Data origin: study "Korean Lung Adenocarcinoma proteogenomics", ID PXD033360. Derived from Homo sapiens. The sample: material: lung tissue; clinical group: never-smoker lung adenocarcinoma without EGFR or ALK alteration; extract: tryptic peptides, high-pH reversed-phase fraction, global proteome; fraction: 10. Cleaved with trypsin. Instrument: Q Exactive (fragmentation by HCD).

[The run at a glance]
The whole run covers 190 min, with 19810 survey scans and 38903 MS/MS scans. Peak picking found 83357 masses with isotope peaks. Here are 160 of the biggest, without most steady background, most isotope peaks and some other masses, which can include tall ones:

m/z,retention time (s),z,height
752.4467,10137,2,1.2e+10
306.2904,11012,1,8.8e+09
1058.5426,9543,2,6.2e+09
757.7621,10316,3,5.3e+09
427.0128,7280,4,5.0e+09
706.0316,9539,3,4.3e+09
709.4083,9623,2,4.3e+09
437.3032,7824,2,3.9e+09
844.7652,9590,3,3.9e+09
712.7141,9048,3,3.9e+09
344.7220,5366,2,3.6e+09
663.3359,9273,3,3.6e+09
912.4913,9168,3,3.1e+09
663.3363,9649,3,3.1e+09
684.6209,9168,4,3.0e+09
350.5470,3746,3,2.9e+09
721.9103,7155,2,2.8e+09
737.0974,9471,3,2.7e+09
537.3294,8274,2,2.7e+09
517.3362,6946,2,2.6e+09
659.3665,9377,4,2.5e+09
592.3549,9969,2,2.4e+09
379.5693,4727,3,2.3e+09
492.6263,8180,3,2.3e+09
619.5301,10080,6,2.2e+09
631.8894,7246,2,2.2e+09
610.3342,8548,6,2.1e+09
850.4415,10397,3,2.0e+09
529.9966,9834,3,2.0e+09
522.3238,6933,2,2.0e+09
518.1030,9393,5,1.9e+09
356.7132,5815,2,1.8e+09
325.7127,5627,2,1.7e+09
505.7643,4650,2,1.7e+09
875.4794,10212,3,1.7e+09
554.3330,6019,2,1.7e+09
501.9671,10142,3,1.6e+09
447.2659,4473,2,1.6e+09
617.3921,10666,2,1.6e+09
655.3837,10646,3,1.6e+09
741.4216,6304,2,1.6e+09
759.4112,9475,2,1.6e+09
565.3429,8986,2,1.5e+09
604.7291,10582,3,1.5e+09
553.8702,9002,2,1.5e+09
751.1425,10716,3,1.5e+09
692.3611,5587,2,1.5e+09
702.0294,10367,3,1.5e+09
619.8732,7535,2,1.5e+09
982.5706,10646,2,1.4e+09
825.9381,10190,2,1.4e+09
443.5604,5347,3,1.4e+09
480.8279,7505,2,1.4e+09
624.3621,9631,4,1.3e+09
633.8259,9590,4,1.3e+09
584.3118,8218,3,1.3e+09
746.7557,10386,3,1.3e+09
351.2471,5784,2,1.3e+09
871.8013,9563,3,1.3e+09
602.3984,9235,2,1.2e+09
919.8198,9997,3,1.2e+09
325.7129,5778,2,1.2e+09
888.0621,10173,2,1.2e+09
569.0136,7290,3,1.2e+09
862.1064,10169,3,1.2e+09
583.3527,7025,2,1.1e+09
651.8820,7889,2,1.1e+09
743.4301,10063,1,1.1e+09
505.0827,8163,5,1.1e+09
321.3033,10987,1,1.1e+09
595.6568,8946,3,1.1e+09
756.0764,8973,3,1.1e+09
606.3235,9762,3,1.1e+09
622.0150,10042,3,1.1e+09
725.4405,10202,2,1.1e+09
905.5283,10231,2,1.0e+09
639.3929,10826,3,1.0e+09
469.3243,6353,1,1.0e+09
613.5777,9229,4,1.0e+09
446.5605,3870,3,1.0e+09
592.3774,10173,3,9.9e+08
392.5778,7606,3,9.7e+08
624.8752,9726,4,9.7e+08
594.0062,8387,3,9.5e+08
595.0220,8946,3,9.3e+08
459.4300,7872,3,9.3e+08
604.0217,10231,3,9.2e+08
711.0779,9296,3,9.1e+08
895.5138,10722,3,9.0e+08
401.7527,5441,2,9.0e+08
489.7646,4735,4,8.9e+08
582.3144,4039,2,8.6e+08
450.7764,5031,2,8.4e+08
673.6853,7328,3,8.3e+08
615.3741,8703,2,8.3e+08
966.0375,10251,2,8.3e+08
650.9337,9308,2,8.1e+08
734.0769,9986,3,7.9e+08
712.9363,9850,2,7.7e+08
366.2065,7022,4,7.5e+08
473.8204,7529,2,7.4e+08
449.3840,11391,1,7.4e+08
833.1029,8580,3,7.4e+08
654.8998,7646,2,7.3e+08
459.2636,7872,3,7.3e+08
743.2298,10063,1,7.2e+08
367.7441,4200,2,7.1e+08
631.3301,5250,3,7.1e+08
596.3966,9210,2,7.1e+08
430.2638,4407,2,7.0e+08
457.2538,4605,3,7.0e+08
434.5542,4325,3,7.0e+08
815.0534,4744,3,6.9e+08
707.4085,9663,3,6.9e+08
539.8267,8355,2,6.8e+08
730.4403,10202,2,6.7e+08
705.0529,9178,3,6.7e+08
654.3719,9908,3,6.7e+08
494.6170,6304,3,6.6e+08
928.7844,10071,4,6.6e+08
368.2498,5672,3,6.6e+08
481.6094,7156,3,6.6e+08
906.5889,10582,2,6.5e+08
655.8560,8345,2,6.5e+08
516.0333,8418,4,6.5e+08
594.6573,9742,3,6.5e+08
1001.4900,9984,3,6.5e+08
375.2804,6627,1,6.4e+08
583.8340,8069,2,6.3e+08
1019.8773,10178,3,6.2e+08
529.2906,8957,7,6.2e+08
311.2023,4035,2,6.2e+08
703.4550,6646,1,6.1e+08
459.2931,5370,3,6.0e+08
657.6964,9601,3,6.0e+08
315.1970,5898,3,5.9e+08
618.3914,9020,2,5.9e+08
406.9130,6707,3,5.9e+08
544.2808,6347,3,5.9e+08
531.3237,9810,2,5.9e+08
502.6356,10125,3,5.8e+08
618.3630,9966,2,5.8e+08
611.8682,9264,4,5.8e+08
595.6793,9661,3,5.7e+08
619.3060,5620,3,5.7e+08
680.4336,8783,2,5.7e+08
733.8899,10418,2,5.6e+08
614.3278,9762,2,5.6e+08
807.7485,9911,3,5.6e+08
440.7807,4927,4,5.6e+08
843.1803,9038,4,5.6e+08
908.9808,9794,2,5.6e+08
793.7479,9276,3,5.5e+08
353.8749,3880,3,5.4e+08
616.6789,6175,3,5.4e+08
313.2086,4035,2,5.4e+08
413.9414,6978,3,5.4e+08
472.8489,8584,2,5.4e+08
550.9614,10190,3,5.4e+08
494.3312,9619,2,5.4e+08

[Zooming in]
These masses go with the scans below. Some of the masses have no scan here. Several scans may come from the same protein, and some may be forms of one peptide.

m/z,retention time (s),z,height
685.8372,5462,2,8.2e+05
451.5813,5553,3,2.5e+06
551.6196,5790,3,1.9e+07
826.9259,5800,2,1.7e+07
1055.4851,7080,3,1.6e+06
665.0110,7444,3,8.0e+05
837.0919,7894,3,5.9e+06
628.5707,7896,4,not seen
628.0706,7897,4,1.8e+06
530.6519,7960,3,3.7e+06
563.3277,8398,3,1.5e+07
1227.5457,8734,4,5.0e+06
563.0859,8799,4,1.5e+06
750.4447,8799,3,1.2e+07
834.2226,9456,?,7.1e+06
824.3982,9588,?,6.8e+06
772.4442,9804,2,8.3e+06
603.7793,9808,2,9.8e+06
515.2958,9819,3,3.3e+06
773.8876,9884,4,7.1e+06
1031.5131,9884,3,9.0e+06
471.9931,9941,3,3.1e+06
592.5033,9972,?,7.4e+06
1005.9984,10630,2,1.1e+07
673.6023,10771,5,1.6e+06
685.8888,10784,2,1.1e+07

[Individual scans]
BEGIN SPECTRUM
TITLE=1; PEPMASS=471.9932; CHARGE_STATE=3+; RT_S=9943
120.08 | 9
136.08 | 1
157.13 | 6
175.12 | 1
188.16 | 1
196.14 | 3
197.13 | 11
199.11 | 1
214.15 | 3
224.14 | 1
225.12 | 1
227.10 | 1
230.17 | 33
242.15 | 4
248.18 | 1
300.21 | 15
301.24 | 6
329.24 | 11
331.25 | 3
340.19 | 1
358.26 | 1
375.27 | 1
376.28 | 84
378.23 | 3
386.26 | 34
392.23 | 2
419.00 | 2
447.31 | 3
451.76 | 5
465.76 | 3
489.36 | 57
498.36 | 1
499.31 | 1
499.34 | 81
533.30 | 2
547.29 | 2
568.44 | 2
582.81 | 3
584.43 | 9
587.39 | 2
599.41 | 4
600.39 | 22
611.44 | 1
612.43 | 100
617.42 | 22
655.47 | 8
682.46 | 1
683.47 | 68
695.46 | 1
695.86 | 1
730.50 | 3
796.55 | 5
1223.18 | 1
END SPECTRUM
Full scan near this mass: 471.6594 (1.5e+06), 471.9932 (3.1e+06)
Peptide: [+229.1629]-VGILAIQLK[+229.1629] at M+1 (high, 99%)
Labelled peaks: 214.15 (IQ-CO internal), 230.17 (intact tag), 242.15 (IQ internal), 301.24 (a1), 329.24 (b1), 358.26 (a2), 376.28 (y1), 386.26 (b2), 489.36 (y2), 499.34 (b3), 584.43 (a4), 599.41 (y3-H2O), 600.39 (y3-NH3), 612.43 (b4), 617.42 (y3), 655.47 (a5), 683.47 (b5), 730.50 (y4), 796.55 (b6)

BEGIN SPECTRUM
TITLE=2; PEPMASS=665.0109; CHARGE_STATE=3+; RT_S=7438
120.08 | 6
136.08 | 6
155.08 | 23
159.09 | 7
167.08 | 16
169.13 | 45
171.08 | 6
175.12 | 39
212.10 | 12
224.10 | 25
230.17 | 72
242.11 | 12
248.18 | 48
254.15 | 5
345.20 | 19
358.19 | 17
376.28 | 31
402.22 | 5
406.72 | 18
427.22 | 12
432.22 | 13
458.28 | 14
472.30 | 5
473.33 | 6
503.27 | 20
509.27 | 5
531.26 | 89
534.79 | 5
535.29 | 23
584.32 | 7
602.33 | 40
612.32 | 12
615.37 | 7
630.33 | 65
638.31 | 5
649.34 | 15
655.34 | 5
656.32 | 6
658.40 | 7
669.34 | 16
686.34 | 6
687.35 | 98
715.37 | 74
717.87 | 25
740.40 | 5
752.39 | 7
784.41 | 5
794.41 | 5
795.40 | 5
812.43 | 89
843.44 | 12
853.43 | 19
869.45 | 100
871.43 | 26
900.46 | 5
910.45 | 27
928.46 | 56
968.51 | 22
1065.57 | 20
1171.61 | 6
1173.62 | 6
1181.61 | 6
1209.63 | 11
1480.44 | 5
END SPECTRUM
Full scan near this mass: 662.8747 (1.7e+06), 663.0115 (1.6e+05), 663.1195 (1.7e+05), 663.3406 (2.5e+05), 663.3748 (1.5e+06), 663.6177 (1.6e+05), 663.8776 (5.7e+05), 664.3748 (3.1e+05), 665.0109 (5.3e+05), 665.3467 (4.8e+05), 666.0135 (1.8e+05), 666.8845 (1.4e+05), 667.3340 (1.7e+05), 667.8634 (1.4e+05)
Peptide: [+229.1629]-DGEVGPSGPVGPP[+15.9949]GLAGER (fairly high, 90%)
Labelled peaks: 155.08 (GP internal), 171.08 (P[+15.9949]G internal), 175.12 (y1), 224.10 (GPS-H2O internal), 230.17 (intact tag), 242.11 (GPS internal), 254.15 (VGP internal), 345.20 (b1), 358.19 (y7^2), 402.22 (b2), 406.72 (y8^2), 432.22 (y4), 503.27 (a3), 509.27 (PP[+15.9949]GLAG internal), 531.26 (b3), 602.33 (y6), 612.32 (b4-H2O), 630.33 (b4), 669.34 (b5-H2O), 687.35 (b5), 715.37 (y7), 784.41 (b6), 794.41 (y8-H2O), 795.40 (y8-NH3), 812.43 (y8), 843.44 (a7), 853.43 (b7-H2O), 869.45 (y9), 871.43 (b7), 900.46 (a8), 910.45 (b8-H2O), 928.46 (b8), 968.51 (y10), 1065.57 (y11), 1181.61 (b11), 1209.63 (y13)

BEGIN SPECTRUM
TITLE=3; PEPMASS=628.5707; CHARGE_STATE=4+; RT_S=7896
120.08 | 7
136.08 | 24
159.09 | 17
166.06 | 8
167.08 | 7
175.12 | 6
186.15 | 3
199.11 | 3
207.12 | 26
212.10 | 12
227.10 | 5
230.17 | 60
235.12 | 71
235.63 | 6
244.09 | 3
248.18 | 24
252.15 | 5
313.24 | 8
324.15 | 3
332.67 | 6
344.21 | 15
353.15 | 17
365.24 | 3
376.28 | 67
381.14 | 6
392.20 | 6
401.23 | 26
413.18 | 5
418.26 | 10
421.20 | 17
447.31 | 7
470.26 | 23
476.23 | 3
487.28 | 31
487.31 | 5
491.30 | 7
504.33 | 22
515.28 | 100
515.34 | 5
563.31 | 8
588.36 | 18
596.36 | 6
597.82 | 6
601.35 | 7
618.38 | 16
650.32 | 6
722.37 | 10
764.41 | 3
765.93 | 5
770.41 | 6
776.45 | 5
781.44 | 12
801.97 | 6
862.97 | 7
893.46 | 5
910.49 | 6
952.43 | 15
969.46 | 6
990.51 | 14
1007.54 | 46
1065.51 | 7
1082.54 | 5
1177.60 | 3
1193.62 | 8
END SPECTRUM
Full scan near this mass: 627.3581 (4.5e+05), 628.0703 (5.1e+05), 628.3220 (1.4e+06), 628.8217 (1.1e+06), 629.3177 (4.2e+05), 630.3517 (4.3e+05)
Peptide: [+229.1629]-NGNPNGEGLPHWPEYNQK[+229.1629] at M+2 (high, 99%)
Labelled peaks: 136.08 (imm. Y), 159.09 (imm. W), 199.11 (PE-CO internal), 207.12 (PH-CO internal), 212.10 (NP internal), 227.10 (PE internal), 230.17 (intact tag), 235.12 (PH internal), 244.09 (GEG internal), 324.15 (HW internal), 344.21 (b1), 376.28 (y1), 401.23 (b2), 413.18 (WPE internal), 421.20 (PHW internal), 487.28 (a3), 487.31 (y2-NH3), 504.33 (y2), 515.28 (b3), 601.35 (y3-NH3), 618.38 (y3), 650.32 (b11-NH3^2), 764.41 (y4-NH3), 781.44 (y4), 893.46 (y5-NH3), 910.49 (y5), 952.43 (b8-NH3), 969.46 (b8), 990.51 (y6-NH3), 1007.54 (y6), 1065.51 (b9-NH3), 1082.54 (b9), 1193.62 (y7)

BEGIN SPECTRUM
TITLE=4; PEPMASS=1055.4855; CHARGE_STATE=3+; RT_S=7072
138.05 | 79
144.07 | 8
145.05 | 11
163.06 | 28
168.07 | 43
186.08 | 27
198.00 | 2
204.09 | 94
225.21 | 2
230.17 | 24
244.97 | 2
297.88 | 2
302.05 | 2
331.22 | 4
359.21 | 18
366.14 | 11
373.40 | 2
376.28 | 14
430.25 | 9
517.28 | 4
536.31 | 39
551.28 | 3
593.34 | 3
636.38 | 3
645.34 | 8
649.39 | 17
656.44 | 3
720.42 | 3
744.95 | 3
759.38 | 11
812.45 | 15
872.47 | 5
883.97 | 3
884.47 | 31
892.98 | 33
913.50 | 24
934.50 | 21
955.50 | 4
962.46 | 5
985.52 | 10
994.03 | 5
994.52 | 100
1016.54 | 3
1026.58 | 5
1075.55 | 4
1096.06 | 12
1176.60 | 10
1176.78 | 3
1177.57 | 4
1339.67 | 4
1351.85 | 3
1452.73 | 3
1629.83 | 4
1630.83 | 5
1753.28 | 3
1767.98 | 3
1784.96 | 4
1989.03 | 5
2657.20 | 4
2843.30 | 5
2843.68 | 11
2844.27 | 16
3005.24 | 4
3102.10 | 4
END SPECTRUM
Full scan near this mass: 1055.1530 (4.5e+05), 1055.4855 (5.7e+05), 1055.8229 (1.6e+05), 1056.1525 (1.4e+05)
Peptide: [+229.1629]-EASQN[+1378.4757]ITYIC[+57.0215]K[+229.1629] at M+1 (fairly high, 90%)
Labelled peaks: 138.05 (ox HexNAc fragment), 144.07 (ox HexNAc fragment), 168.07 (ox HexNAc-2H2O), 186.08 (ox HexNAc-H2O), 204.09 (ox HexNAc), 230.17 (intact tag), 331.22 (a1), 359.21 (b1), 366.14 (ox HexHexNAc), 376.28 (y1), 430.25 (b2), 517.28 (b3), 536.31 (y2), 645.34 (b4), 649.39 (y3), 759.38 (b5), 812.45 (y4), 872.47 (b6), 892.98 (Y0^2), 913.50 (y5), 955.50 (b7-H2O), 994.52 (Y1^2), 1026.58 (y6), 1096.06 (Y2^2), 1784.96 (Y0)

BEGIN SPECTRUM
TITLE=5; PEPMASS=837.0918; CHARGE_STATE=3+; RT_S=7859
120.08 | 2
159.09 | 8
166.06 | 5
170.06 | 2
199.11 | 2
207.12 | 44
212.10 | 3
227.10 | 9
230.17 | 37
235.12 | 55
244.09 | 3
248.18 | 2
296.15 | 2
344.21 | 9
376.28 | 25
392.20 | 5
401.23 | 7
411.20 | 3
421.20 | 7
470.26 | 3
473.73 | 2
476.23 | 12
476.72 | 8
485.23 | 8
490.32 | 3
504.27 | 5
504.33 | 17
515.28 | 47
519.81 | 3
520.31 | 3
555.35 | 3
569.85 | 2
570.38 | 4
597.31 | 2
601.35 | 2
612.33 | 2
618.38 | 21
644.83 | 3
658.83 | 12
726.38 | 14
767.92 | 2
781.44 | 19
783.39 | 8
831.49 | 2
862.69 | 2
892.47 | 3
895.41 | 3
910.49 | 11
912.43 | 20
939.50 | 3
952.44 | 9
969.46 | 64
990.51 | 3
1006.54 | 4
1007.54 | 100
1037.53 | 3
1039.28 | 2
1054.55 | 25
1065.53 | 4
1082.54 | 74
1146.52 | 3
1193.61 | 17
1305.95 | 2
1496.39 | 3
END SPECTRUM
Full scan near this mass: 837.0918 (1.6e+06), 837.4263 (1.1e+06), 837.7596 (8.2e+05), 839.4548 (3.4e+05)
Peptide: [+229.1629]-NGNPNGEGLPHWPEYNQK[+229.1629] (high, 99%)
Labelled peaks: 159.09 (imm. W), 199.11 (PE-CO internal), 207.12 (PH-CO internal), 212.10 (NP internal), 227.10 (PE internal), 230.17 (intact tag), 235.12 (PH internal), 244.09 (GEG internal), 344.21 (b1), 376.28 (y1), 401.23 (b2), 421.20 (PHW internal), 504.27 (y6^2), 504.33 (y2), 515.28 (b3), 597.31 (y7^2), 601.35 (y3-NH3), 612.33 (b4), 618.38 (y3), 658.83 (b11^2), 726.38 (b5), 781.44 (y4), 783.39 (b6), 892.47 (y5-H2O), 895.41 (b7-NH3), 910.49 (y5), 912.43 (b7), 952.44 (b8-NH3), 969.46 (b8), 990.51 (y6-NH3), 1007.54 (y6), 1054.55 (a9), 1082.54 (b9), 1193.61 (y7)

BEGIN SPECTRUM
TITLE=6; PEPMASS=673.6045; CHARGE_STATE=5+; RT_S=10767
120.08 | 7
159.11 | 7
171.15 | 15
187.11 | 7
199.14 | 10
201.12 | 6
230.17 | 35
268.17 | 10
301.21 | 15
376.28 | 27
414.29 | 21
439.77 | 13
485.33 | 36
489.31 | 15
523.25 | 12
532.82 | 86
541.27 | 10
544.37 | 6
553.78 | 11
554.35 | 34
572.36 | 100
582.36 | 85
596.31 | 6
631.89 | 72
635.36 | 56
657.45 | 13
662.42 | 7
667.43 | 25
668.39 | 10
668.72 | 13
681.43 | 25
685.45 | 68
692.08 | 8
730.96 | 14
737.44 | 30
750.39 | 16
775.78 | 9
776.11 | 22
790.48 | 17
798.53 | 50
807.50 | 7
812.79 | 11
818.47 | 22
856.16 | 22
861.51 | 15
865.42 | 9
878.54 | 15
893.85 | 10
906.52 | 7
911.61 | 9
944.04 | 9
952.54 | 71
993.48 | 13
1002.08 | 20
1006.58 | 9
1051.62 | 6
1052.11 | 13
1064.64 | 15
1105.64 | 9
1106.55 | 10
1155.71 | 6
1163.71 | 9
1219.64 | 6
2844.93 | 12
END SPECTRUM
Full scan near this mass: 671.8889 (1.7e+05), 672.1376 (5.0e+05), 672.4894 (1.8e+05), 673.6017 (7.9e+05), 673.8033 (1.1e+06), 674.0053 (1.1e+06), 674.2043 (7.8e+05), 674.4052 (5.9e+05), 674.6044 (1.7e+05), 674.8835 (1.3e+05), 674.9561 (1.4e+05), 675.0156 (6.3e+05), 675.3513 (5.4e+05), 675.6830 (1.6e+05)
Peptide: [+229.1629]-ALASILLQDHIRDLDVVVVSVAGAFRK[+229.1629] (high, 99%)
Labelled peaks: 120.08 (imm. F), 159.11 (VS-CO internal), 171.15 (VV-CO internal), 187.11 (VS internal), 199.14 (VV internal), 201.12 (SI internal), 230.17 (intact tag), 301.21 (b1), 376.28 (y1), 414.29 (b2), 439.77 (y6^2), 485.33 (b3), 489.31 (y7^2), 532.82 (y8^2), 544.37 (a4), 554.35 (b4-H2O), 572.36 (b4), 582.36 (y9^2), 631.89 (y10^2), 635.36 (b15^3), 657.45 (a5), 662.42 (y3-NH3), 667.43 (b5-H2O), 668.39 (b16^3), 668.72 (b16^3 iso1), 681.43 (y11^2), 685.45 (b5), 730.96 (y12^2), 737.44 (y18^3), 775.78 (y19^3), 776.11 (y19^3 iso1), 790.48 (y5-NH3), 798.53 (b6), 807.50 (y5), 818.47 (y20^3), 856.16 (y21^3), 861.51 (y6-NH3), 878.54 (y6), 893.85 (y22^3), 911.61 (b7), 944.04 (b15-NH3^2), 952.54 (b15^2), 1002.08 (b16^2), 1051.62 (b17^2), 1052.11 (b17^2 iso1), 1064.64 (y8), 1105.64 (y18^2), 1163.71 (y9)

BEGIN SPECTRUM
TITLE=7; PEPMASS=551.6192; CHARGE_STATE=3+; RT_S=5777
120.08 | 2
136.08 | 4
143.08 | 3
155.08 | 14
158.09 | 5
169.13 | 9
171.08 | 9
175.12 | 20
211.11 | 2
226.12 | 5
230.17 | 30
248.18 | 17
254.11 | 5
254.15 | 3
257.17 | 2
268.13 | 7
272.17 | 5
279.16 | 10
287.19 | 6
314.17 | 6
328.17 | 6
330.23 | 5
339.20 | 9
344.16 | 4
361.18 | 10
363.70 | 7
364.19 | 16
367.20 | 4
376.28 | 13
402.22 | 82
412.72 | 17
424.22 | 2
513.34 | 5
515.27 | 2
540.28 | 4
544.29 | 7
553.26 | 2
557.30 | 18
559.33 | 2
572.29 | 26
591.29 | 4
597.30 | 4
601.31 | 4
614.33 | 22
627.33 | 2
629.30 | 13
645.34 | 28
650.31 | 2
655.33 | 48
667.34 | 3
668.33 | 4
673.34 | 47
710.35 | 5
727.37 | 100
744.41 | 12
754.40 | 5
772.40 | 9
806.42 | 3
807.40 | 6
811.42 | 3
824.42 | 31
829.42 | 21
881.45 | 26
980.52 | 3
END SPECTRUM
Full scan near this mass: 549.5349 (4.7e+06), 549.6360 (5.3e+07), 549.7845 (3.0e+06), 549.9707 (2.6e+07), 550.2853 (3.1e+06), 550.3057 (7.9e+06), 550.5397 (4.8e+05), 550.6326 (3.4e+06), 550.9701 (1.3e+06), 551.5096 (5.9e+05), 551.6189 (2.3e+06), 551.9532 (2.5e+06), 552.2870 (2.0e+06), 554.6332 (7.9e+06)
Peptide: [+229.1629]-GDP[+15.9949]GTVGPP[+15.9949]GPVGER (fairly high, 90%)
Labelled peaks: 143.08 (P[+15.9949]G-CO internal), 155.08 (GP internal), 158.09 (y1-NH3), 171.08 (P[+15.9949]G internal), 175.12 (y1), 211.11 (PP[+15.9949] internal), 230.17 (intact tag), 254.15 (VGP internal), 268.13 (GPP[+15.9949] internal), 279.16 (y5^2), 287.19 (b1), 344.16 (y3-NH3), 361.18 (y3), 364.19 (y7^2), 367.20 (VGPP[+15.9949] internal), 402.22 (b2), 412.72 (y8^2), 424.22 (P[+15.9949]GPVG internal), 515.27 (b3), 540.28 (y5-NH3), 544.29 (a4), 553.26 (P[+15.9949]GPVGE internal), 557.30 (y5), 572.29 (b4), 597.30 (y6-NH3), 614.33 (y6), 645.34 (a5), 655.33 (b5-H2O), 673.34 (b5), 710.35 (y7-NH3), 727.37 (y7), 744.41 (a6), 754.40 (b6-H2O), 772.40 (b6), 806.42 (y8-H2O), 807.40 (y8-NH3), 811.42 (b7-H2O), 824.42 (y8), 829.42 (b7), 881.45 (y9), 980.52 (y10)

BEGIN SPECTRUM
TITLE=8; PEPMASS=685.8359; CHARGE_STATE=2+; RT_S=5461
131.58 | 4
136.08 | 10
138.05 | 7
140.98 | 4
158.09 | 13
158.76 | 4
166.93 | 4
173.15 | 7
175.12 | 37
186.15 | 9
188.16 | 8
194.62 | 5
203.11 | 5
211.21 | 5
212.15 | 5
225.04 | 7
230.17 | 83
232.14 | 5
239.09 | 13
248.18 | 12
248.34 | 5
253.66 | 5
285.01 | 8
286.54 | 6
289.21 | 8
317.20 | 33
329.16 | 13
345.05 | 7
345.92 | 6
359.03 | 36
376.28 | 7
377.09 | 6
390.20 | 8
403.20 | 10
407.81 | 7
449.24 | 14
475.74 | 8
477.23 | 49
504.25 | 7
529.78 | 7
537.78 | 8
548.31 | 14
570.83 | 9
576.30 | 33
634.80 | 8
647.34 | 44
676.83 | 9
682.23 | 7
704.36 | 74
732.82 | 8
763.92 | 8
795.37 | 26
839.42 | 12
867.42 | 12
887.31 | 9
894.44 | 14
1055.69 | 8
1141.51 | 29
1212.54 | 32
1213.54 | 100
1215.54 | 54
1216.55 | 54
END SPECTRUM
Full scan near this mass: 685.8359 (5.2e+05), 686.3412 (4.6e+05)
Peptide: [+229.1629]-SC[+57.0215]VAGYTGNGR (high, 99%)
Labelled peaks: 136.08 (imm. Y), 158.09 (y1-NH3), 175.12 (y1), 230.17 (intact tag), 232.14 (y2), 289.21 (a1), 317.20 (b1), 329.16 (y3-NH3), 403.20 (y4), 449.24 (a2), 477.23 (b2), 504.25 (y5), 548.31 (a3), 576.30 (b3), 647.34 (b4), 676.83 (parent-H2O^2), 704.36 (b5), 795.37 (y8), 839.42 (a6), 867.42 (b6), 894.44 (y9)

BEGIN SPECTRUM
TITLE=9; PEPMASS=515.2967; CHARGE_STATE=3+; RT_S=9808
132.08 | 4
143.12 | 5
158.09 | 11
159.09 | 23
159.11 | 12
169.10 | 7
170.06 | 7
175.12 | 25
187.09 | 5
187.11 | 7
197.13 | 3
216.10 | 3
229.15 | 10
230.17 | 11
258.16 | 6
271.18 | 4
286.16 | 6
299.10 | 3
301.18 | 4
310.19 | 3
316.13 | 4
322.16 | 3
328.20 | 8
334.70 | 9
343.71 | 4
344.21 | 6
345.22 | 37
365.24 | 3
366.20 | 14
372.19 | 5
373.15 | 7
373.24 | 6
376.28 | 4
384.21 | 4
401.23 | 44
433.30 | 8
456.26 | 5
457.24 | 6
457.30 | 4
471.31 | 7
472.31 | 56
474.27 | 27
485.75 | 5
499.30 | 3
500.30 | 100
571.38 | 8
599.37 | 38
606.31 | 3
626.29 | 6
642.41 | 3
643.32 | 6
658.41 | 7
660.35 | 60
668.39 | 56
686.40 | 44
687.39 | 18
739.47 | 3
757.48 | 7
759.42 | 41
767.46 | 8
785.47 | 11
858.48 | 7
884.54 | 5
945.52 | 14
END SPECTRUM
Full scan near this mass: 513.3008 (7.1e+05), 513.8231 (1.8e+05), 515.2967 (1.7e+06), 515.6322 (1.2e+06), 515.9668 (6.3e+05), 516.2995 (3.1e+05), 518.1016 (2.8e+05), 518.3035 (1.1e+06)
Peptide: [+229.1629]-GGGVVSVVWEGLR (high, 99%)
Labelled peaks: 158.09 (y1-NH3), 159.09 (imm. W), 159.11 (VS-CO internal), 169.10 (VS-H2O internal), 175.12 (y1), 187.11 (VS internal), 230.17 (intact tag), 258.16 (VW-CO internal), 271.18 (y2-NH3), 286.16 (VW internal), 316.13 (WE internal), 322.16 (y5-NH3^2), 328.20 (y3-NH3), 344.21 (b2), 345.22 (y3), 373.15 (WEG internal), 373.24 (a3), 401.23 (b3), 456.26 (y4-H2O), 457.24 (y4-NH3), 472.31 (a4), 474.27 (y4), 500.30 (b4), 571.38 (a5), 599.37 (b5), 643.32 (y5-NH3), 658.41 (a6), 660.35 (y5), 668.39 (b6-H2O), 686.40 (b6), 757.48 (a7), 759.42 (y6), 767.46 (b7-H2O), 785.47 (b7), 858.48 (y7), 884.54 (b8), 945.52 (y8)

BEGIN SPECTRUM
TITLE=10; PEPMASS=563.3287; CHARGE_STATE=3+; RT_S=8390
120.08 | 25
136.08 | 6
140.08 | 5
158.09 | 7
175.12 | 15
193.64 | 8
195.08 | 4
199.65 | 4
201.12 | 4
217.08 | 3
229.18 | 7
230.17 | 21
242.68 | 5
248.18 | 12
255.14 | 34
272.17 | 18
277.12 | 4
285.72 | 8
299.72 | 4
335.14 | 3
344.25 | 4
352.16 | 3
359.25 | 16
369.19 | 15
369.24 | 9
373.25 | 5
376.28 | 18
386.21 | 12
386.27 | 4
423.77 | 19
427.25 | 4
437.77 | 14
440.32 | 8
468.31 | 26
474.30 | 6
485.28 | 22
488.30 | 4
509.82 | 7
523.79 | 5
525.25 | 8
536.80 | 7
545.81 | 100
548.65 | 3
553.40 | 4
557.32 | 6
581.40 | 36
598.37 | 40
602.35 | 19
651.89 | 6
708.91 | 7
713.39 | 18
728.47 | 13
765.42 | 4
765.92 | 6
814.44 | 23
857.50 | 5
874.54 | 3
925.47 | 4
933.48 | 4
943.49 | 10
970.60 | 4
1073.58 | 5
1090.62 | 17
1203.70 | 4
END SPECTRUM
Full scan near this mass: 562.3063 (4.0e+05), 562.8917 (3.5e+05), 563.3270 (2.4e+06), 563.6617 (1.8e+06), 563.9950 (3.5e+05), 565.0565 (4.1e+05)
Peptide: [+229.1629]-RVLFETDLVNPR (high, 99%)
Labelled peaks: 120.08 (imm. F), 158.09 (y1-NH3), 175.12 (y1), 193.64 (b1^2), 217.08 (TD internal), 230.17 (intact tag), 255.14 (y2-NH3), 272.17 (y2), 277.12 (FE internal), 299.72 (b3^2), 369.19 (y3-NH3), 373.25 (b4^2), 386.21 (y3), 386.27 (b1), 437.77 (b5^2), 468.31 (b2-NH3), 485.28 (y4), 488.30 (b6^2), 536.80 (b7-H2O^2), 545.81 (b7^2), 557.32 (parent-H2O^3), 581.40 (b3-NH3), 598.37 (y5), 602.35 (b8^2), 651.89 (b9^2), 708.91 (b10^2), 713.39 (y6), 728.47 (b4-NH3), 814.44 (y7), 857.50 (b5-NH3), 874.54 (b5), 925.47 (y8-H2O), 943.49 (y8), 1073.58 (b7-NH3), 1090.62 (b7)

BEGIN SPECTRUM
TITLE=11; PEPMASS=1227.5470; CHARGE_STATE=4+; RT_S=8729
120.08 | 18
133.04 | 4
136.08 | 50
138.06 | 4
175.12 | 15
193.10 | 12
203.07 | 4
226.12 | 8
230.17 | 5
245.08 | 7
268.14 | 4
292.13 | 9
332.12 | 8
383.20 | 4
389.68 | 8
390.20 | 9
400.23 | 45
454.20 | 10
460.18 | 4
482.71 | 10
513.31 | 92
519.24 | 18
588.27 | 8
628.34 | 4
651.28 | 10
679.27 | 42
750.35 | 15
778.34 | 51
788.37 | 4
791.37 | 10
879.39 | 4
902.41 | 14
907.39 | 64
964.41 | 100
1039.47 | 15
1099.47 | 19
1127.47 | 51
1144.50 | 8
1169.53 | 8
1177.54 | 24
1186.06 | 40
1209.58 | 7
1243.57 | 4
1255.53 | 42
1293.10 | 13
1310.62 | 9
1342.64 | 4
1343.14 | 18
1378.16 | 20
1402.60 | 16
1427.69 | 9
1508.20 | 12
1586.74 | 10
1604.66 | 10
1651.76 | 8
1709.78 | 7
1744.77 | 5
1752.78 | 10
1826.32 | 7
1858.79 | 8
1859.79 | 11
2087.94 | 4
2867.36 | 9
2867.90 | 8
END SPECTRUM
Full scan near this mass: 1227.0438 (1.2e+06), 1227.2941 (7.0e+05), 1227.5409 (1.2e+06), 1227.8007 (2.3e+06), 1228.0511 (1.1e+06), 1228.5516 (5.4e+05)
Peptide: [+229.1629]-C[+57.0215]EC[+57.0215]VEGYQFSDEGTC[+57.0215]VAVVDQRPINYC[+57.0215]ETGLHNC[+57.0215]DIPQR at M+2 (high, 99%)
Labelled peaks: 120.08 (imm. F), 133.04 (imm. C(cam)), 136.08 (imm. Y), 175.12 (y1), 203.07 (SD internal), 226.12 (PQ internal), 230.17 (intact tag), 245.08 (DE internal), 292.13 (YQ internal), 383.20 (y3-NH3), 390.20 (b1), 400.23 (y3), 513.31 (y4), 519.24 (b2), 628.34 (y5), 651.28 (a3), 679.27 (b3), 750.35 (a4), 778.34 (b4), 788.37 (y6), 879.39 (a5), 902.41 (y7), 907.39 (b5), 964.41 (b6), 1039.47 (y8), 1099.47 (a7), 1127.47 (b7), 1177.54 (y19-NH3^2), 1186.06 (y19^2), 1209.58 (y10), 1243.57 (y20^2), 1255.53 (b8), 1293.10 (y21^2), 1310.62 (y11), 1342.64 (y22^2), 1343.14 (y22^2 iso1), 1378.16 (y23^2), 1402.60 (b9), 1427.69 (y24^2), 1586.74 (y27^2), 1604.66 (b11), 1858.79 (y15-H2O), 1859.79 (y15-NH3)

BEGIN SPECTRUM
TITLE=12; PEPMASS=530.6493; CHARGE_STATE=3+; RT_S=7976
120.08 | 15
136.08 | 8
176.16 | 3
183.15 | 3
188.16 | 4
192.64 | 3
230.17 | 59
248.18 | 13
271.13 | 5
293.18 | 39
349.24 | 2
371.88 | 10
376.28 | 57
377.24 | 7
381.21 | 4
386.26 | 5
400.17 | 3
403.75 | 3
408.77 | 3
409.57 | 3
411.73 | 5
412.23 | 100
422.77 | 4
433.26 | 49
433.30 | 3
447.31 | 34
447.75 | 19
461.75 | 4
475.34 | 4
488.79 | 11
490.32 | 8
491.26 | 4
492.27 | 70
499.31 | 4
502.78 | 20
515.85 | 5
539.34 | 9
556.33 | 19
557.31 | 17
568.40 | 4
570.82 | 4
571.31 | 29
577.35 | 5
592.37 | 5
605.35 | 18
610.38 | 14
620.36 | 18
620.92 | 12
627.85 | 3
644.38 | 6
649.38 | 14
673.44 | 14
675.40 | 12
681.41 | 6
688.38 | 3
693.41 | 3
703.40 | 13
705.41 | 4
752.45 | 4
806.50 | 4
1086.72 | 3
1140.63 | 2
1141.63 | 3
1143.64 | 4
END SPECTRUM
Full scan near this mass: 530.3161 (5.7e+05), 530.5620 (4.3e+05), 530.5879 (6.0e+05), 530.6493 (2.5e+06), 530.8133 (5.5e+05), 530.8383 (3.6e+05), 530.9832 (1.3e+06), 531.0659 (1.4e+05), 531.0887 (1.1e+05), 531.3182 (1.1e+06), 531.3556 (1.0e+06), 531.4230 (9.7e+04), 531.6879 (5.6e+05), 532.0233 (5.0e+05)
Peptide: no peptide assigned

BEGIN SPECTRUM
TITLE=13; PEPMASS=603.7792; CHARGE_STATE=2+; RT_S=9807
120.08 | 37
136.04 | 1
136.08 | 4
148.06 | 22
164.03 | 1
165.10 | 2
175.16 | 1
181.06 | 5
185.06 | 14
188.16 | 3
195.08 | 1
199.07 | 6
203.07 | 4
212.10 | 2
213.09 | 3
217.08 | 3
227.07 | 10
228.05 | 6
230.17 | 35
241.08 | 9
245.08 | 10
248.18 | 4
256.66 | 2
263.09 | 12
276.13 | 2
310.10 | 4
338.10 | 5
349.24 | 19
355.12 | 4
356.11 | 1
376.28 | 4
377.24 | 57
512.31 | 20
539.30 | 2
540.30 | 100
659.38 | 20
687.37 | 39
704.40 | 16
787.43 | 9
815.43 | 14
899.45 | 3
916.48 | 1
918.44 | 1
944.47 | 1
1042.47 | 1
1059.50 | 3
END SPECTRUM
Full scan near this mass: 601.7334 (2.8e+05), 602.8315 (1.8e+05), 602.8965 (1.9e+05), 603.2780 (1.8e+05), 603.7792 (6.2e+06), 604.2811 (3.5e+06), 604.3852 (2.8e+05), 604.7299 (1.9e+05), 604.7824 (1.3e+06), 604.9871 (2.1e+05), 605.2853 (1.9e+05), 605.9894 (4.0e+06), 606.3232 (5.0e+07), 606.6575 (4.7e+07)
Peptide: [+229.1629]-FYFQEDE (high, 99%)
Labelled peaks: 120.08 (imm. F), 136.08 (imm. Y), 148.06 (y1), 230.17 (intact tag), 245.08 (y2-H2O), 263.09 (y2), 276.13 (FQ internal), 349.24 (a1), 377.24 (b1), 512.31 (a2), 540.30 (b2), 659.38 (a3), 687.37 (b3), 787.43 (a4), 815.43 (b4), 916.48 (a5), 944.47 (b5), 1042.47 (b6-NH3), 1059.50 (b6)

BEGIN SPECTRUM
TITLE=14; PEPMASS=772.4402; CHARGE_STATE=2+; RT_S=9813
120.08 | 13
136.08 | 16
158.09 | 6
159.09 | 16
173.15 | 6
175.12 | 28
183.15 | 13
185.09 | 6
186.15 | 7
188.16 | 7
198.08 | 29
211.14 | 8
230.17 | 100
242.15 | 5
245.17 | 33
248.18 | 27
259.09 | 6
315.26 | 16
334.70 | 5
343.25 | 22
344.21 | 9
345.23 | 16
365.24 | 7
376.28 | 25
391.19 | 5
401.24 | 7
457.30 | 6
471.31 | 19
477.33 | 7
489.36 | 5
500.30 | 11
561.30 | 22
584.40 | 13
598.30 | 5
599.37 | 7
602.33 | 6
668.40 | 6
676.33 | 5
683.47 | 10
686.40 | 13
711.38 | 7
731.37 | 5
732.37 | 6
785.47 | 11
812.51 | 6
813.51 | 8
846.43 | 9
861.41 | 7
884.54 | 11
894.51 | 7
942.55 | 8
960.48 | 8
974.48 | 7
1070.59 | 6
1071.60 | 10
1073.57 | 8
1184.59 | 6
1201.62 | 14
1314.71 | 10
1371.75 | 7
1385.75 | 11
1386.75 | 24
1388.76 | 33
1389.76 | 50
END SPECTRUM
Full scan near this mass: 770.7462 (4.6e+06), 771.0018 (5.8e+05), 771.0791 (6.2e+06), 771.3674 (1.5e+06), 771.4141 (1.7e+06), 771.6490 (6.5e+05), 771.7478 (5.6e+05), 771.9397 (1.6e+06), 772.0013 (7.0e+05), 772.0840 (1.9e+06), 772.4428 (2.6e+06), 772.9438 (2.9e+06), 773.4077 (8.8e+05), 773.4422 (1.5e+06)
The same neutral mass as scan 9, in a different charge state and at about the same time. Shared peaks include that scan's b3, b4, b5, b6, b7, b8, y1 and y3.
Peptide: [+229.1629]-GGGVVSVVWEGLR (high, 99%)
Labelled peaks: 158.09 (y1-NH3), 159.09 (imm. W), 175.12 (y1), 230.17 (intact tag), 344.21 (b2), 345.23 (y3), 401.24 (b3), 500.30 (b4), 599.37 (b5), 668.40 (b6-H2O), 686.40 (b6), 785.47 (b7), 884.54 (b8)

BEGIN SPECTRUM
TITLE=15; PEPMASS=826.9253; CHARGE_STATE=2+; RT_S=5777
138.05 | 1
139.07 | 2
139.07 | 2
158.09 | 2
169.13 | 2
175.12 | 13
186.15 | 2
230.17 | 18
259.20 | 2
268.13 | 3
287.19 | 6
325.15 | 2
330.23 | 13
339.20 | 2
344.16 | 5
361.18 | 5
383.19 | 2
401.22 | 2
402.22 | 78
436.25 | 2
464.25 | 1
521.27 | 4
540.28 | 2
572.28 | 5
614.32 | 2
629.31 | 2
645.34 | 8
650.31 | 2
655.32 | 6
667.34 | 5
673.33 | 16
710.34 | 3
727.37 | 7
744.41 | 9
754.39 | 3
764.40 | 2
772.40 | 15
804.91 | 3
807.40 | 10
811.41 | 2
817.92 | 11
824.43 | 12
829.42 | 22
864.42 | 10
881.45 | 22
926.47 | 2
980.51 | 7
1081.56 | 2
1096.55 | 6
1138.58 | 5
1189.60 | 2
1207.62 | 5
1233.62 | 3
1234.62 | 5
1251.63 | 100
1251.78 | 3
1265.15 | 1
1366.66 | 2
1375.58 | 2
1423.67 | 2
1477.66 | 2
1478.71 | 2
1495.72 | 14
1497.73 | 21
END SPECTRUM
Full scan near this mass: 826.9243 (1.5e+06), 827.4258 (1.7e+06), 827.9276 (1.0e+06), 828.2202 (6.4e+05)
Same neutral mass as scan 7, in a different charge state and at about the same time. Shared peaks include scan 7's b7, y1, y3, y6, y7, y8, y9 and y10.
Peptide: [+229.1629]-GDP[+15.9949]GTVGPP[+15.9949]GPVGER (fairly high, 90%)
Labelled peaks: 158.09 (y1-NH3), 175.12 (y1), 230.17 (intact tag), 259.20 (a1), 268.13 (GPP[+15.9949] internal), 287.19 (b1), 325.15 (GPP[+15.9949]G internal), 344.16 (y3-NH3), 361.18 (y3), 383.19 (PVGE internal), 402.22 (b2), 464.25 (PP[+15.9949]GPV internal), 521.27 (PP[+15.9949]GPVG internal), 540.28 (y5-NH3), 572.28 (b4), 614.32 (y6), 645.34 (a5), 655.32 (b5-H2O), 673.33 (b5), 710.34 (y7-NH3), 727.37 (y7), 744.41 (a6), 754.39 (b6-H2O), 772.40 (b6), 807.40 (y8-NH3), 811.41 (b7-H2O), 817.92 (parent-H2O^2), 824.43 (y8), 829.42 (b7), 864.42 (y9-NH3), 881.45 (y9), 980.51 (y10), 1081.56 (y11), 1096.55 (b10), 1138.58 (y12), 1233.62 (y13-H2O), 1251.63 (y13), 1366.66 (y14)

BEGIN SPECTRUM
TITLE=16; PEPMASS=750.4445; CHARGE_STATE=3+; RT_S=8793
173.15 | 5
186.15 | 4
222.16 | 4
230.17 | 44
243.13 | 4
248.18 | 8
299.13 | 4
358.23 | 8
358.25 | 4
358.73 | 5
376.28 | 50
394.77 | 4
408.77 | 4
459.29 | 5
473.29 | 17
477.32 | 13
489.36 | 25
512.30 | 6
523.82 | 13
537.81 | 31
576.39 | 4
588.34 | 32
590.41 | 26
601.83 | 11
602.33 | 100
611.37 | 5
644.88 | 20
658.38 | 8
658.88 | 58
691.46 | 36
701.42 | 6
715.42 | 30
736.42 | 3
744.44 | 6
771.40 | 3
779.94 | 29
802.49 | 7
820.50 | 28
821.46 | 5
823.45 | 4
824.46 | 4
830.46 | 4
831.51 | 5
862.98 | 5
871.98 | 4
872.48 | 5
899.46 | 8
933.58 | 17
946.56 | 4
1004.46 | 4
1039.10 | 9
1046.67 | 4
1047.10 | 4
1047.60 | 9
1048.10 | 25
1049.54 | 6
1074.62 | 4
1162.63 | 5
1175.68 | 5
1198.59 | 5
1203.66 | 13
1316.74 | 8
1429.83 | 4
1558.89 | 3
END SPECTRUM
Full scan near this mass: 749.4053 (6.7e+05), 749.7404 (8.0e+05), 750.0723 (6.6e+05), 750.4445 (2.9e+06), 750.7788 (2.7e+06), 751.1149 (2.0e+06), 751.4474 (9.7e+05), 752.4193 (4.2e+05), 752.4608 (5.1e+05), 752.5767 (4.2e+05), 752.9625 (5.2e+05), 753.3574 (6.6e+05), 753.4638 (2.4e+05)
Peptide: [+229.1629]-QK[+229.1629]TEEELLETTLK[+229.1629] (high, 99%)
Labelled peaks: 230.17 (intact tag), 243.13 (EL internal), 358.23 (b1), 358.25 (b2^2), 376.28 (y1), 408.77 (b3^2), 473.29 (b4^2), 489.36 (y2), 537.81 (b5^2), 590.41 (y3), 602.33 (b6^2), 658.88 (b7^2), 691.46 (y4), 715.42 (b8^2), 744.44 (parent-H2O^3), 779.94 (b9^2), 802.49 (y5-H2O), 820.50 (y5), 821.46 (b10-H2O^2), 830.46 (b10^2), 871.98 (b11-H2O^2), 872.48 (b11-NH3^2), 933.58 (y6), 946.56 (y12^2), 1046.67 (y7), 1074.62 (b5), 1203.66 (b6), 1316.74 (b7), 1429.83 (b8)

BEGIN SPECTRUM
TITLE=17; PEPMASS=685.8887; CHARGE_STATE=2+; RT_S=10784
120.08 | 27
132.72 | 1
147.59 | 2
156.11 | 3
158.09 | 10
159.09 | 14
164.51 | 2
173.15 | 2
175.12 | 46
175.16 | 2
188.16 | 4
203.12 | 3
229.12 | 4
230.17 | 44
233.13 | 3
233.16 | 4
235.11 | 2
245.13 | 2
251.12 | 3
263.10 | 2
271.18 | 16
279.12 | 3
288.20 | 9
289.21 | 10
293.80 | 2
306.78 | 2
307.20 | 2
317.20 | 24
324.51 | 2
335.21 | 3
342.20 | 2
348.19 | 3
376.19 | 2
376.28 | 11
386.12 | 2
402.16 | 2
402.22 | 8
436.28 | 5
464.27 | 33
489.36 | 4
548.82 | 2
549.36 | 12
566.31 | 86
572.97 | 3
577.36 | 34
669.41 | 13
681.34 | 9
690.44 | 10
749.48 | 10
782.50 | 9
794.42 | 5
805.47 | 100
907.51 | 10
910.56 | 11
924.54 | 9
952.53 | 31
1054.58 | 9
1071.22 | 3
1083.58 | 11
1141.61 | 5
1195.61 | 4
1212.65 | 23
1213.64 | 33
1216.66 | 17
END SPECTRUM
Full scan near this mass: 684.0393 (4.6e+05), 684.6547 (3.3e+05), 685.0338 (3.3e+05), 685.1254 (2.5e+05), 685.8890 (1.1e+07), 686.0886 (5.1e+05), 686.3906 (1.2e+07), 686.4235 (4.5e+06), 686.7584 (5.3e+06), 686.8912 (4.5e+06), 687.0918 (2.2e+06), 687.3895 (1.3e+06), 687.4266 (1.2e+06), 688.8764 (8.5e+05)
Peptide: [+229.1629]-SFILDFMLR (medium, 80%); [+229.1629]-SFLLDFMLR (very low, 20%)
Mass alone cannot separate the I and L versions.
Labelled peaks (first sequence): 120.08 (imm. F), 158.09 (y1-NH3), 175.12 (y1), 229.12 (LD internal), 230.17 (intact tag), 235.11 (DF-CO internal), 245.13 (ML internal), 251.12 (FM-CO internal), 263.10 (DF internal), 271.18 (y2-NH3), 279.12 (FM internal), 288.20 (y2), 289.21 (a1), 317.20 (b1), 342.20 (ILD internal), 376.19 (LDF internal), 402.22 (y3-NH3), 436.28 (a2), 464.27 (b2), 549.36 (a3), 566.31 (y4), 577.36 (b3), 681.34 (y5), 690.44 (b4), 794.42 (y6), 805.47 (b5), 907.51 (y7), 924.54 (a6), 952.53 (b6), 1054.58 (y8), 1083.58 (b7)
Apparently also in the isolation window: [+229.1629]-LTGPALQWVIPYIK[+229.1629] (3+, m/z 686.42): 376.28 (y1), 489.36 (y2), 669.41 (b5), 749.48 (y4), 782.50 (b6), 910.56 (b7)

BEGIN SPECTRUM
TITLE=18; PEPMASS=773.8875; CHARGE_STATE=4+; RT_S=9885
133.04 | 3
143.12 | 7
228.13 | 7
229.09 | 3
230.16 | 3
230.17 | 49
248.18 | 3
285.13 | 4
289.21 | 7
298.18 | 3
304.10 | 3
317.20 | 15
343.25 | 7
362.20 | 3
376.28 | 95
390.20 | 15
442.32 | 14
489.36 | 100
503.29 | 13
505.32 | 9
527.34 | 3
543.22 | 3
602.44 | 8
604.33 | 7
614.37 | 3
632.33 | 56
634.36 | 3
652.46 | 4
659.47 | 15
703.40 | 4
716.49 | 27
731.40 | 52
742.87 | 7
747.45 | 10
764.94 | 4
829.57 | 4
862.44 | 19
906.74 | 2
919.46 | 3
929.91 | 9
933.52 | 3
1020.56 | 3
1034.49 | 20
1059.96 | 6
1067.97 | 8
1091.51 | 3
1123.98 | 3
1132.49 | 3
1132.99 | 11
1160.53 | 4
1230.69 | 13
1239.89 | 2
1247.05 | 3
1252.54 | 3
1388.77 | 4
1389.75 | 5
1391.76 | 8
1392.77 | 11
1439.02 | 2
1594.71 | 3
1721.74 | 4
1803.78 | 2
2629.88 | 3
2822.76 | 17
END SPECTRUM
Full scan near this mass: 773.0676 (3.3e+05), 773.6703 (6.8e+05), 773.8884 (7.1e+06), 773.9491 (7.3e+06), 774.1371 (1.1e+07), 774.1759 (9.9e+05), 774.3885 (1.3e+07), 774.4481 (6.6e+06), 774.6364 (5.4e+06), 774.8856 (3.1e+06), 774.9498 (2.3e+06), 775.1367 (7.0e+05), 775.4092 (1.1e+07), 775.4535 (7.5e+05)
Peptide: [+229.1629]-C[+57.0215]IEVMGDGC[+57.0215]LNNEHFEELGGILK[+229.1629] (high, 99%)
Labelled peaks: 133.04 (imm. C(cam)), 228.13 (LN internal), 229.09 (NN internal), 230.17 (intact tag), 285.13 (HF internal), 304.10 (MGD internal), 362.20 (a1), 376.28 (y1), 390.20 (b1), 489.36 (y2), 503.29 (b2), 543.22 (EHFE internal), 602.44 (y3), 604.33 (a3), 632.33 (b3), 659.47 (y4), 703.40 (a4), 716.49 (y5), 731.40 (b4), 829.57 (y6), 862.44 (b5), 919.46 (b6), 929.91 (b14^2), 1034.49 (b7), 1067.97 (b16^2), 1091.51 (b8), 1123.98 (b17-NH3^2), 1132.49 (b17^2), 1721.74 (b13)
Apparently also in the isolation window: [+229.1629]-SPLSWIEEK[+229.1629] (2+, m/z 773.95): 505.32 (y2), 527.34 (b3), 614.37 (b4), 634.36 (y3), 747.45 (y4), 933.52 (y5), 1020.56 (y6), 1230.69 (y8)

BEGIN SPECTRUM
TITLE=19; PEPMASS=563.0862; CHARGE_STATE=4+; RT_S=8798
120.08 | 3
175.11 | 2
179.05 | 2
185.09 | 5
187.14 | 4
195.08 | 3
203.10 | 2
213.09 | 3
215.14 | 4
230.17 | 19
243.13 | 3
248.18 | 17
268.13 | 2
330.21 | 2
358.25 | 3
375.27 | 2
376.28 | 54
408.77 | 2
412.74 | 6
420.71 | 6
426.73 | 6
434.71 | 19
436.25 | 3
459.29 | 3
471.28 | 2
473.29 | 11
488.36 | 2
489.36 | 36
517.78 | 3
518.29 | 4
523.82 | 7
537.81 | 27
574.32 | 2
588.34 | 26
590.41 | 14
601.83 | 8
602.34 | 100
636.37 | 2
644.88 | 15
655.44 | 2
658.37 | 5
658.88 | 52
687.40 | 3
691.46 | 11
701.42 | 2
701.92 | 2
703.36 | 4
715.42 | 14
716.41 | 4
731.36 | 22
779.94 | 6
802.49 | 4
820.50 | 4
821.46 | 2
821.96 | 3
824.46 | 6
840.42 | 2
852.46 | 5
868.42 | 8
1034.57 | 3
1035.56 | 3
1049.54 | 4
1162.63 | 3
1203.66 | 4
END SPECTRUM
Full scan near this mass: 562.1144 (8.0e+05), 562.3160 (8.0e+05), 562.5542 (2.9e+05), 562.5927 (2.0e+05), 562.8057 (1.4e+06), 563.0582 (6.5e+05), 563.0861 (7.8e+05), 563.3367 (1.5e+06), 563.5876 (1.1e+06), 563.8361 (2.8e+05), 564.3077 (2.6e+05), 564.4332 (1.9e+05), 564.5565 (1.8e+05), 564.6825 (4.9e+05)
Same neutral mass as scan 16, at another charge and at about the same time. Recurring here: scan 16's b7^2, b8^2, b9^2, y1, y2, y3, y4 and y5.
Peptide: [+229.1629]-QK[+229.1629]TEEELLETTLK[+229.1629] (high, 99%)
Labelled peaks: 175.11 (TT-CO internal), 185.09 (TT-H2O internal), 187.14 (TL-CO internal), 203.10 (TT internal), 215.14 (TL internal), 230.17 (intact tag), 243.13 (EL internal), 358.25 (b2^2), 376.28 (y1), 408.77 (b3^2), 473.29 (b4^2), 489.36 (y2), 537.81 (b5^2), 590.41 (y3), 602.34 (b6^2), 658.88 (b7^2), 691.46 (y4), 715.42 (b8^2), 779.94 (b9^2), 802.49 (y5-H2O), 820.50 (y5), 821.46 (b10-H2O^2), 821.96 (b10-H2O^2 iso1), 1203.66 (b6)

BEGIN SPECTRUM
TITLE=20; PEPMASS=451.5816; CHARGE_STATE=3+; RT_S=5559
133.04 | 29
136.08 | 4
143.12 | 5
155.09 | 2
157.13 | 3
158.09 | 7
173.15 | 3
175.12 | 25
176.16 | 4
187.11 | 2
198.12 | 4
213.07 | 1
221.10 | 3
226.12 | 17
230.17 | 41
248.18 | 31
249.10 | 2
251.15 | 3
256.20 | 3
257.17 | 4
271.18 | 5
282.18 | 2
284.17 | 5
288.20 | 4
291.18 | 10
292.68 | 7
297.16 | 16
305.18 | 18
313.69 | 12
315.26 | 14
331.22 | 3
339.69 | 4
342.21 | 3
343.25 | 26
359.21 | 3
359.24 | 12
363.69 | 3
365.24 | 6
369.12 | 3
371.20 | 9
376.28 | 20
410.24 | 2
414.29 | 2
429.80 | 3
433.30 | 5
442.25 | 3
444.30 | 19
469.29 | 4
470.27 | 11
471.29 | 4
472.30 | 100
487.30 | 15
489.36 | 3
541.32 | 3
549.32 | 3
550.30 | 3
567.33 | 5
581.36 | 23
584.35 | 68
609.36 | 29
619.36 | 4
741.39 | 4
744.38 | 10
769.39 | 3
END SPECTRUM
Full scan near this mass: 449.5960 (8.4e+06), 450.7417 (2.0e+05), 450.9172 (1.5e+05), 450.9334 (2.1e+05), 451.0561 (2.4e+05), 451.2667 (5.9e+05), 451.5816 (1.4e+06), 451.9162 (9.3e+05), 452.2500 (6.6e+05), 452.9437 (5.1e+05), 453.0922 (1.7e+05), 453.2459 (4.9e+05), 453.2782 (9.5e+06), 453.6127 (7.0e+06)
Peptide: [+229.1629]-LEHC[+57.0215]PQALR (high, 99%)
Labelled peaks: 133.04 (imm. C(cam)), 158.09 (y1-NH3), 175.12 (y1), 198.12 (PQ-CO internal), 226.12 (PQ internal), 230.17 (intact tag), 271.18 (y2-NH3), 284.17 (y5-NH3^2), 288.20 (y2), 292.68 (y5^2), 297.16 (PQA internal), 305.18 (b3^2), 315.26 (a1), 342.21 (y3-NH3), 343.25 (b1), 359.24 (y3), 410.24 (PQAL internal), 444.30 (a2), 469.29 (y4-H2O), 470.27 (y4-NH3), 472.30 (b2), 487.30 (y4), 567.33 (y5-NH3), 581.36 (a3), 584.35 (y5), 609.36 (b3), 741.39 (a4), 744.38 (y6), 769.39 (b4)

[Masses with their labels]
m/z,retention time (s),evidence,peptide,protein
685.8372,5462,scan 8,[+229.1629]-SC[+57.0215]VAGYTGNGR,NID1
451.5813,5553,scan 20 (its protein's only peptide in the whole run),[+229.1629]-LEHC[+57.0215]PQALR,BRAT1 (rests on one peptide)
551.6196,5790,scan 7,[+229.1629]-GDP[+15.9949]GTVGPP[+15.9949]GPVGER,COL5A2
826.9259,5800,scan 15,[+229.1629]-GDP[+15.9949]GTVGPP[+15.9949]GPVGER,COL5A2
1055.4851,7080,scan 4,[+229.1629]-EASQN[+1378.4757]ITYIC[+57.0215]K[+229.1629] at M+1,COL5A2
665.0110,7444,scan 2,[+229.1629]-DGEVGPSGPVGPP[+15.9949]GLAGER,COL5A2
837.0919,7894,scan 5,[+229.1629]-NGNPNGEGLPHWPEYNQK[+229.1629],CES1
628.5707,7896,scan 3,[+229.1629]-NGNPNGEGLPHWPEYNQK[+229.1629] at M+2,CES1
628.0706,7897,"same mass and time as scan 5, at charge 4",[+229.1629]-NGNPNGEGLPHWPEYNQK[+229.1629],CES1
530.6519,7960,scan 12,unknown,-
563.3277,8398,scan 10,[+229.1629]-RVLFETDLVNPR,NID1
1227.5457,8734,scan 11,[+229.1629]-C[+57.0215]EC[+57.0215]VEGYQFSDEGTC[+57.0215]VAVVDQRPINYC[+57.0215]ETGLHNC[+57.0215]DIPQR at M+2,NID1
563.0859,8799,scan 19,[+229.1629]-QK[+229.1629]TEEELLETTLK[+229.1629],CES1
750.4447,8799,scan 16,[+229.1629]-QK[+229.1629]TEEELLETTLK[+229.1629],CES1
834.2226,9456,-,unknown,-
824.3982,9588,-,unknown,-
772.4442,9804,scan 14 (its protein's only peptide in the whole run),[+229.1629]-GGGVVSVVWEGLR,PALM3 (rests on one peptide)
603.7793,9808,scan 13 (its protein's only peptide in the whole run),[+229.1629]-FYFQEDE,IL1RN (rests on one peptide)
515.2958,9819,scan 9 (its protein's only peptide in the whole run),[+229.1629]-GGGVVSVVWEGLR,PALM3 (rests on one peptide)
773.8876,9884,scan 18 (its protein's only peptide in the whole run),[+229.1629]-C[+57.0215]IEVMGDGC[+57.0215]LNNEHFEELGGILK[+229.1629],IPO5 (rests on one peptide)
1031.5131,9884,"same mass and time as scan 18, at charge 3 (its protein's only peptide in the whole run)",[+229.1629]-C[+57.0215]IEVMGDGC[+57.0215]LNNEHFEELGGILK[+229.1629],IPO5 (rests on one peptide)
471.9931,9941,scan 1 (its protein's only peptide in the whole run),[+229.1629]-VGILAIQLK[+229.1629] at M+1,TRAPPC11 (rests on one peptide)
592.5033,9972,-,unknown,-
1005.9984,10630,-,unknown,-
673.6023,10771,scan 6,[+229.1629]-ALASILLQDHIRDLDVVVVSVAGAFRK[+229.1629],ATL3
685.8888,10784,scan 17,[+229.1629]-SFILDFMLR (I or L uncertain),ATL3 (or a close relative)

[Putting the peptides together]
- Scans 2, 4, 7 and 15: 3 peptides of Collagen alpha-2(V) chain (COL5A2, P05997). These scans cover residues 507-521, 647-665 and 1396-1406 of its 1499 residues.
- Scans 3, 5, 16 and 19: 2 peptides of Liver carboxylesterase 1 (CES1, P23141). These scans cover residues 288-300 and 506-523 of its 567 residues.
- Scans 6 and 17: 2 peptides of Atlastin-3 (ATL3, Q6DD88). These scans cover residues 45-71 and 74-82 of its 541 residues. 1 of the peptides could also come from a close relative.
- Scans 8, 10 and 11: 3 peptides of Nidogen-1 (NID1, P14543). These scans cover residues 413-423, 736-774 and 1056-1067 of its 1247 residues.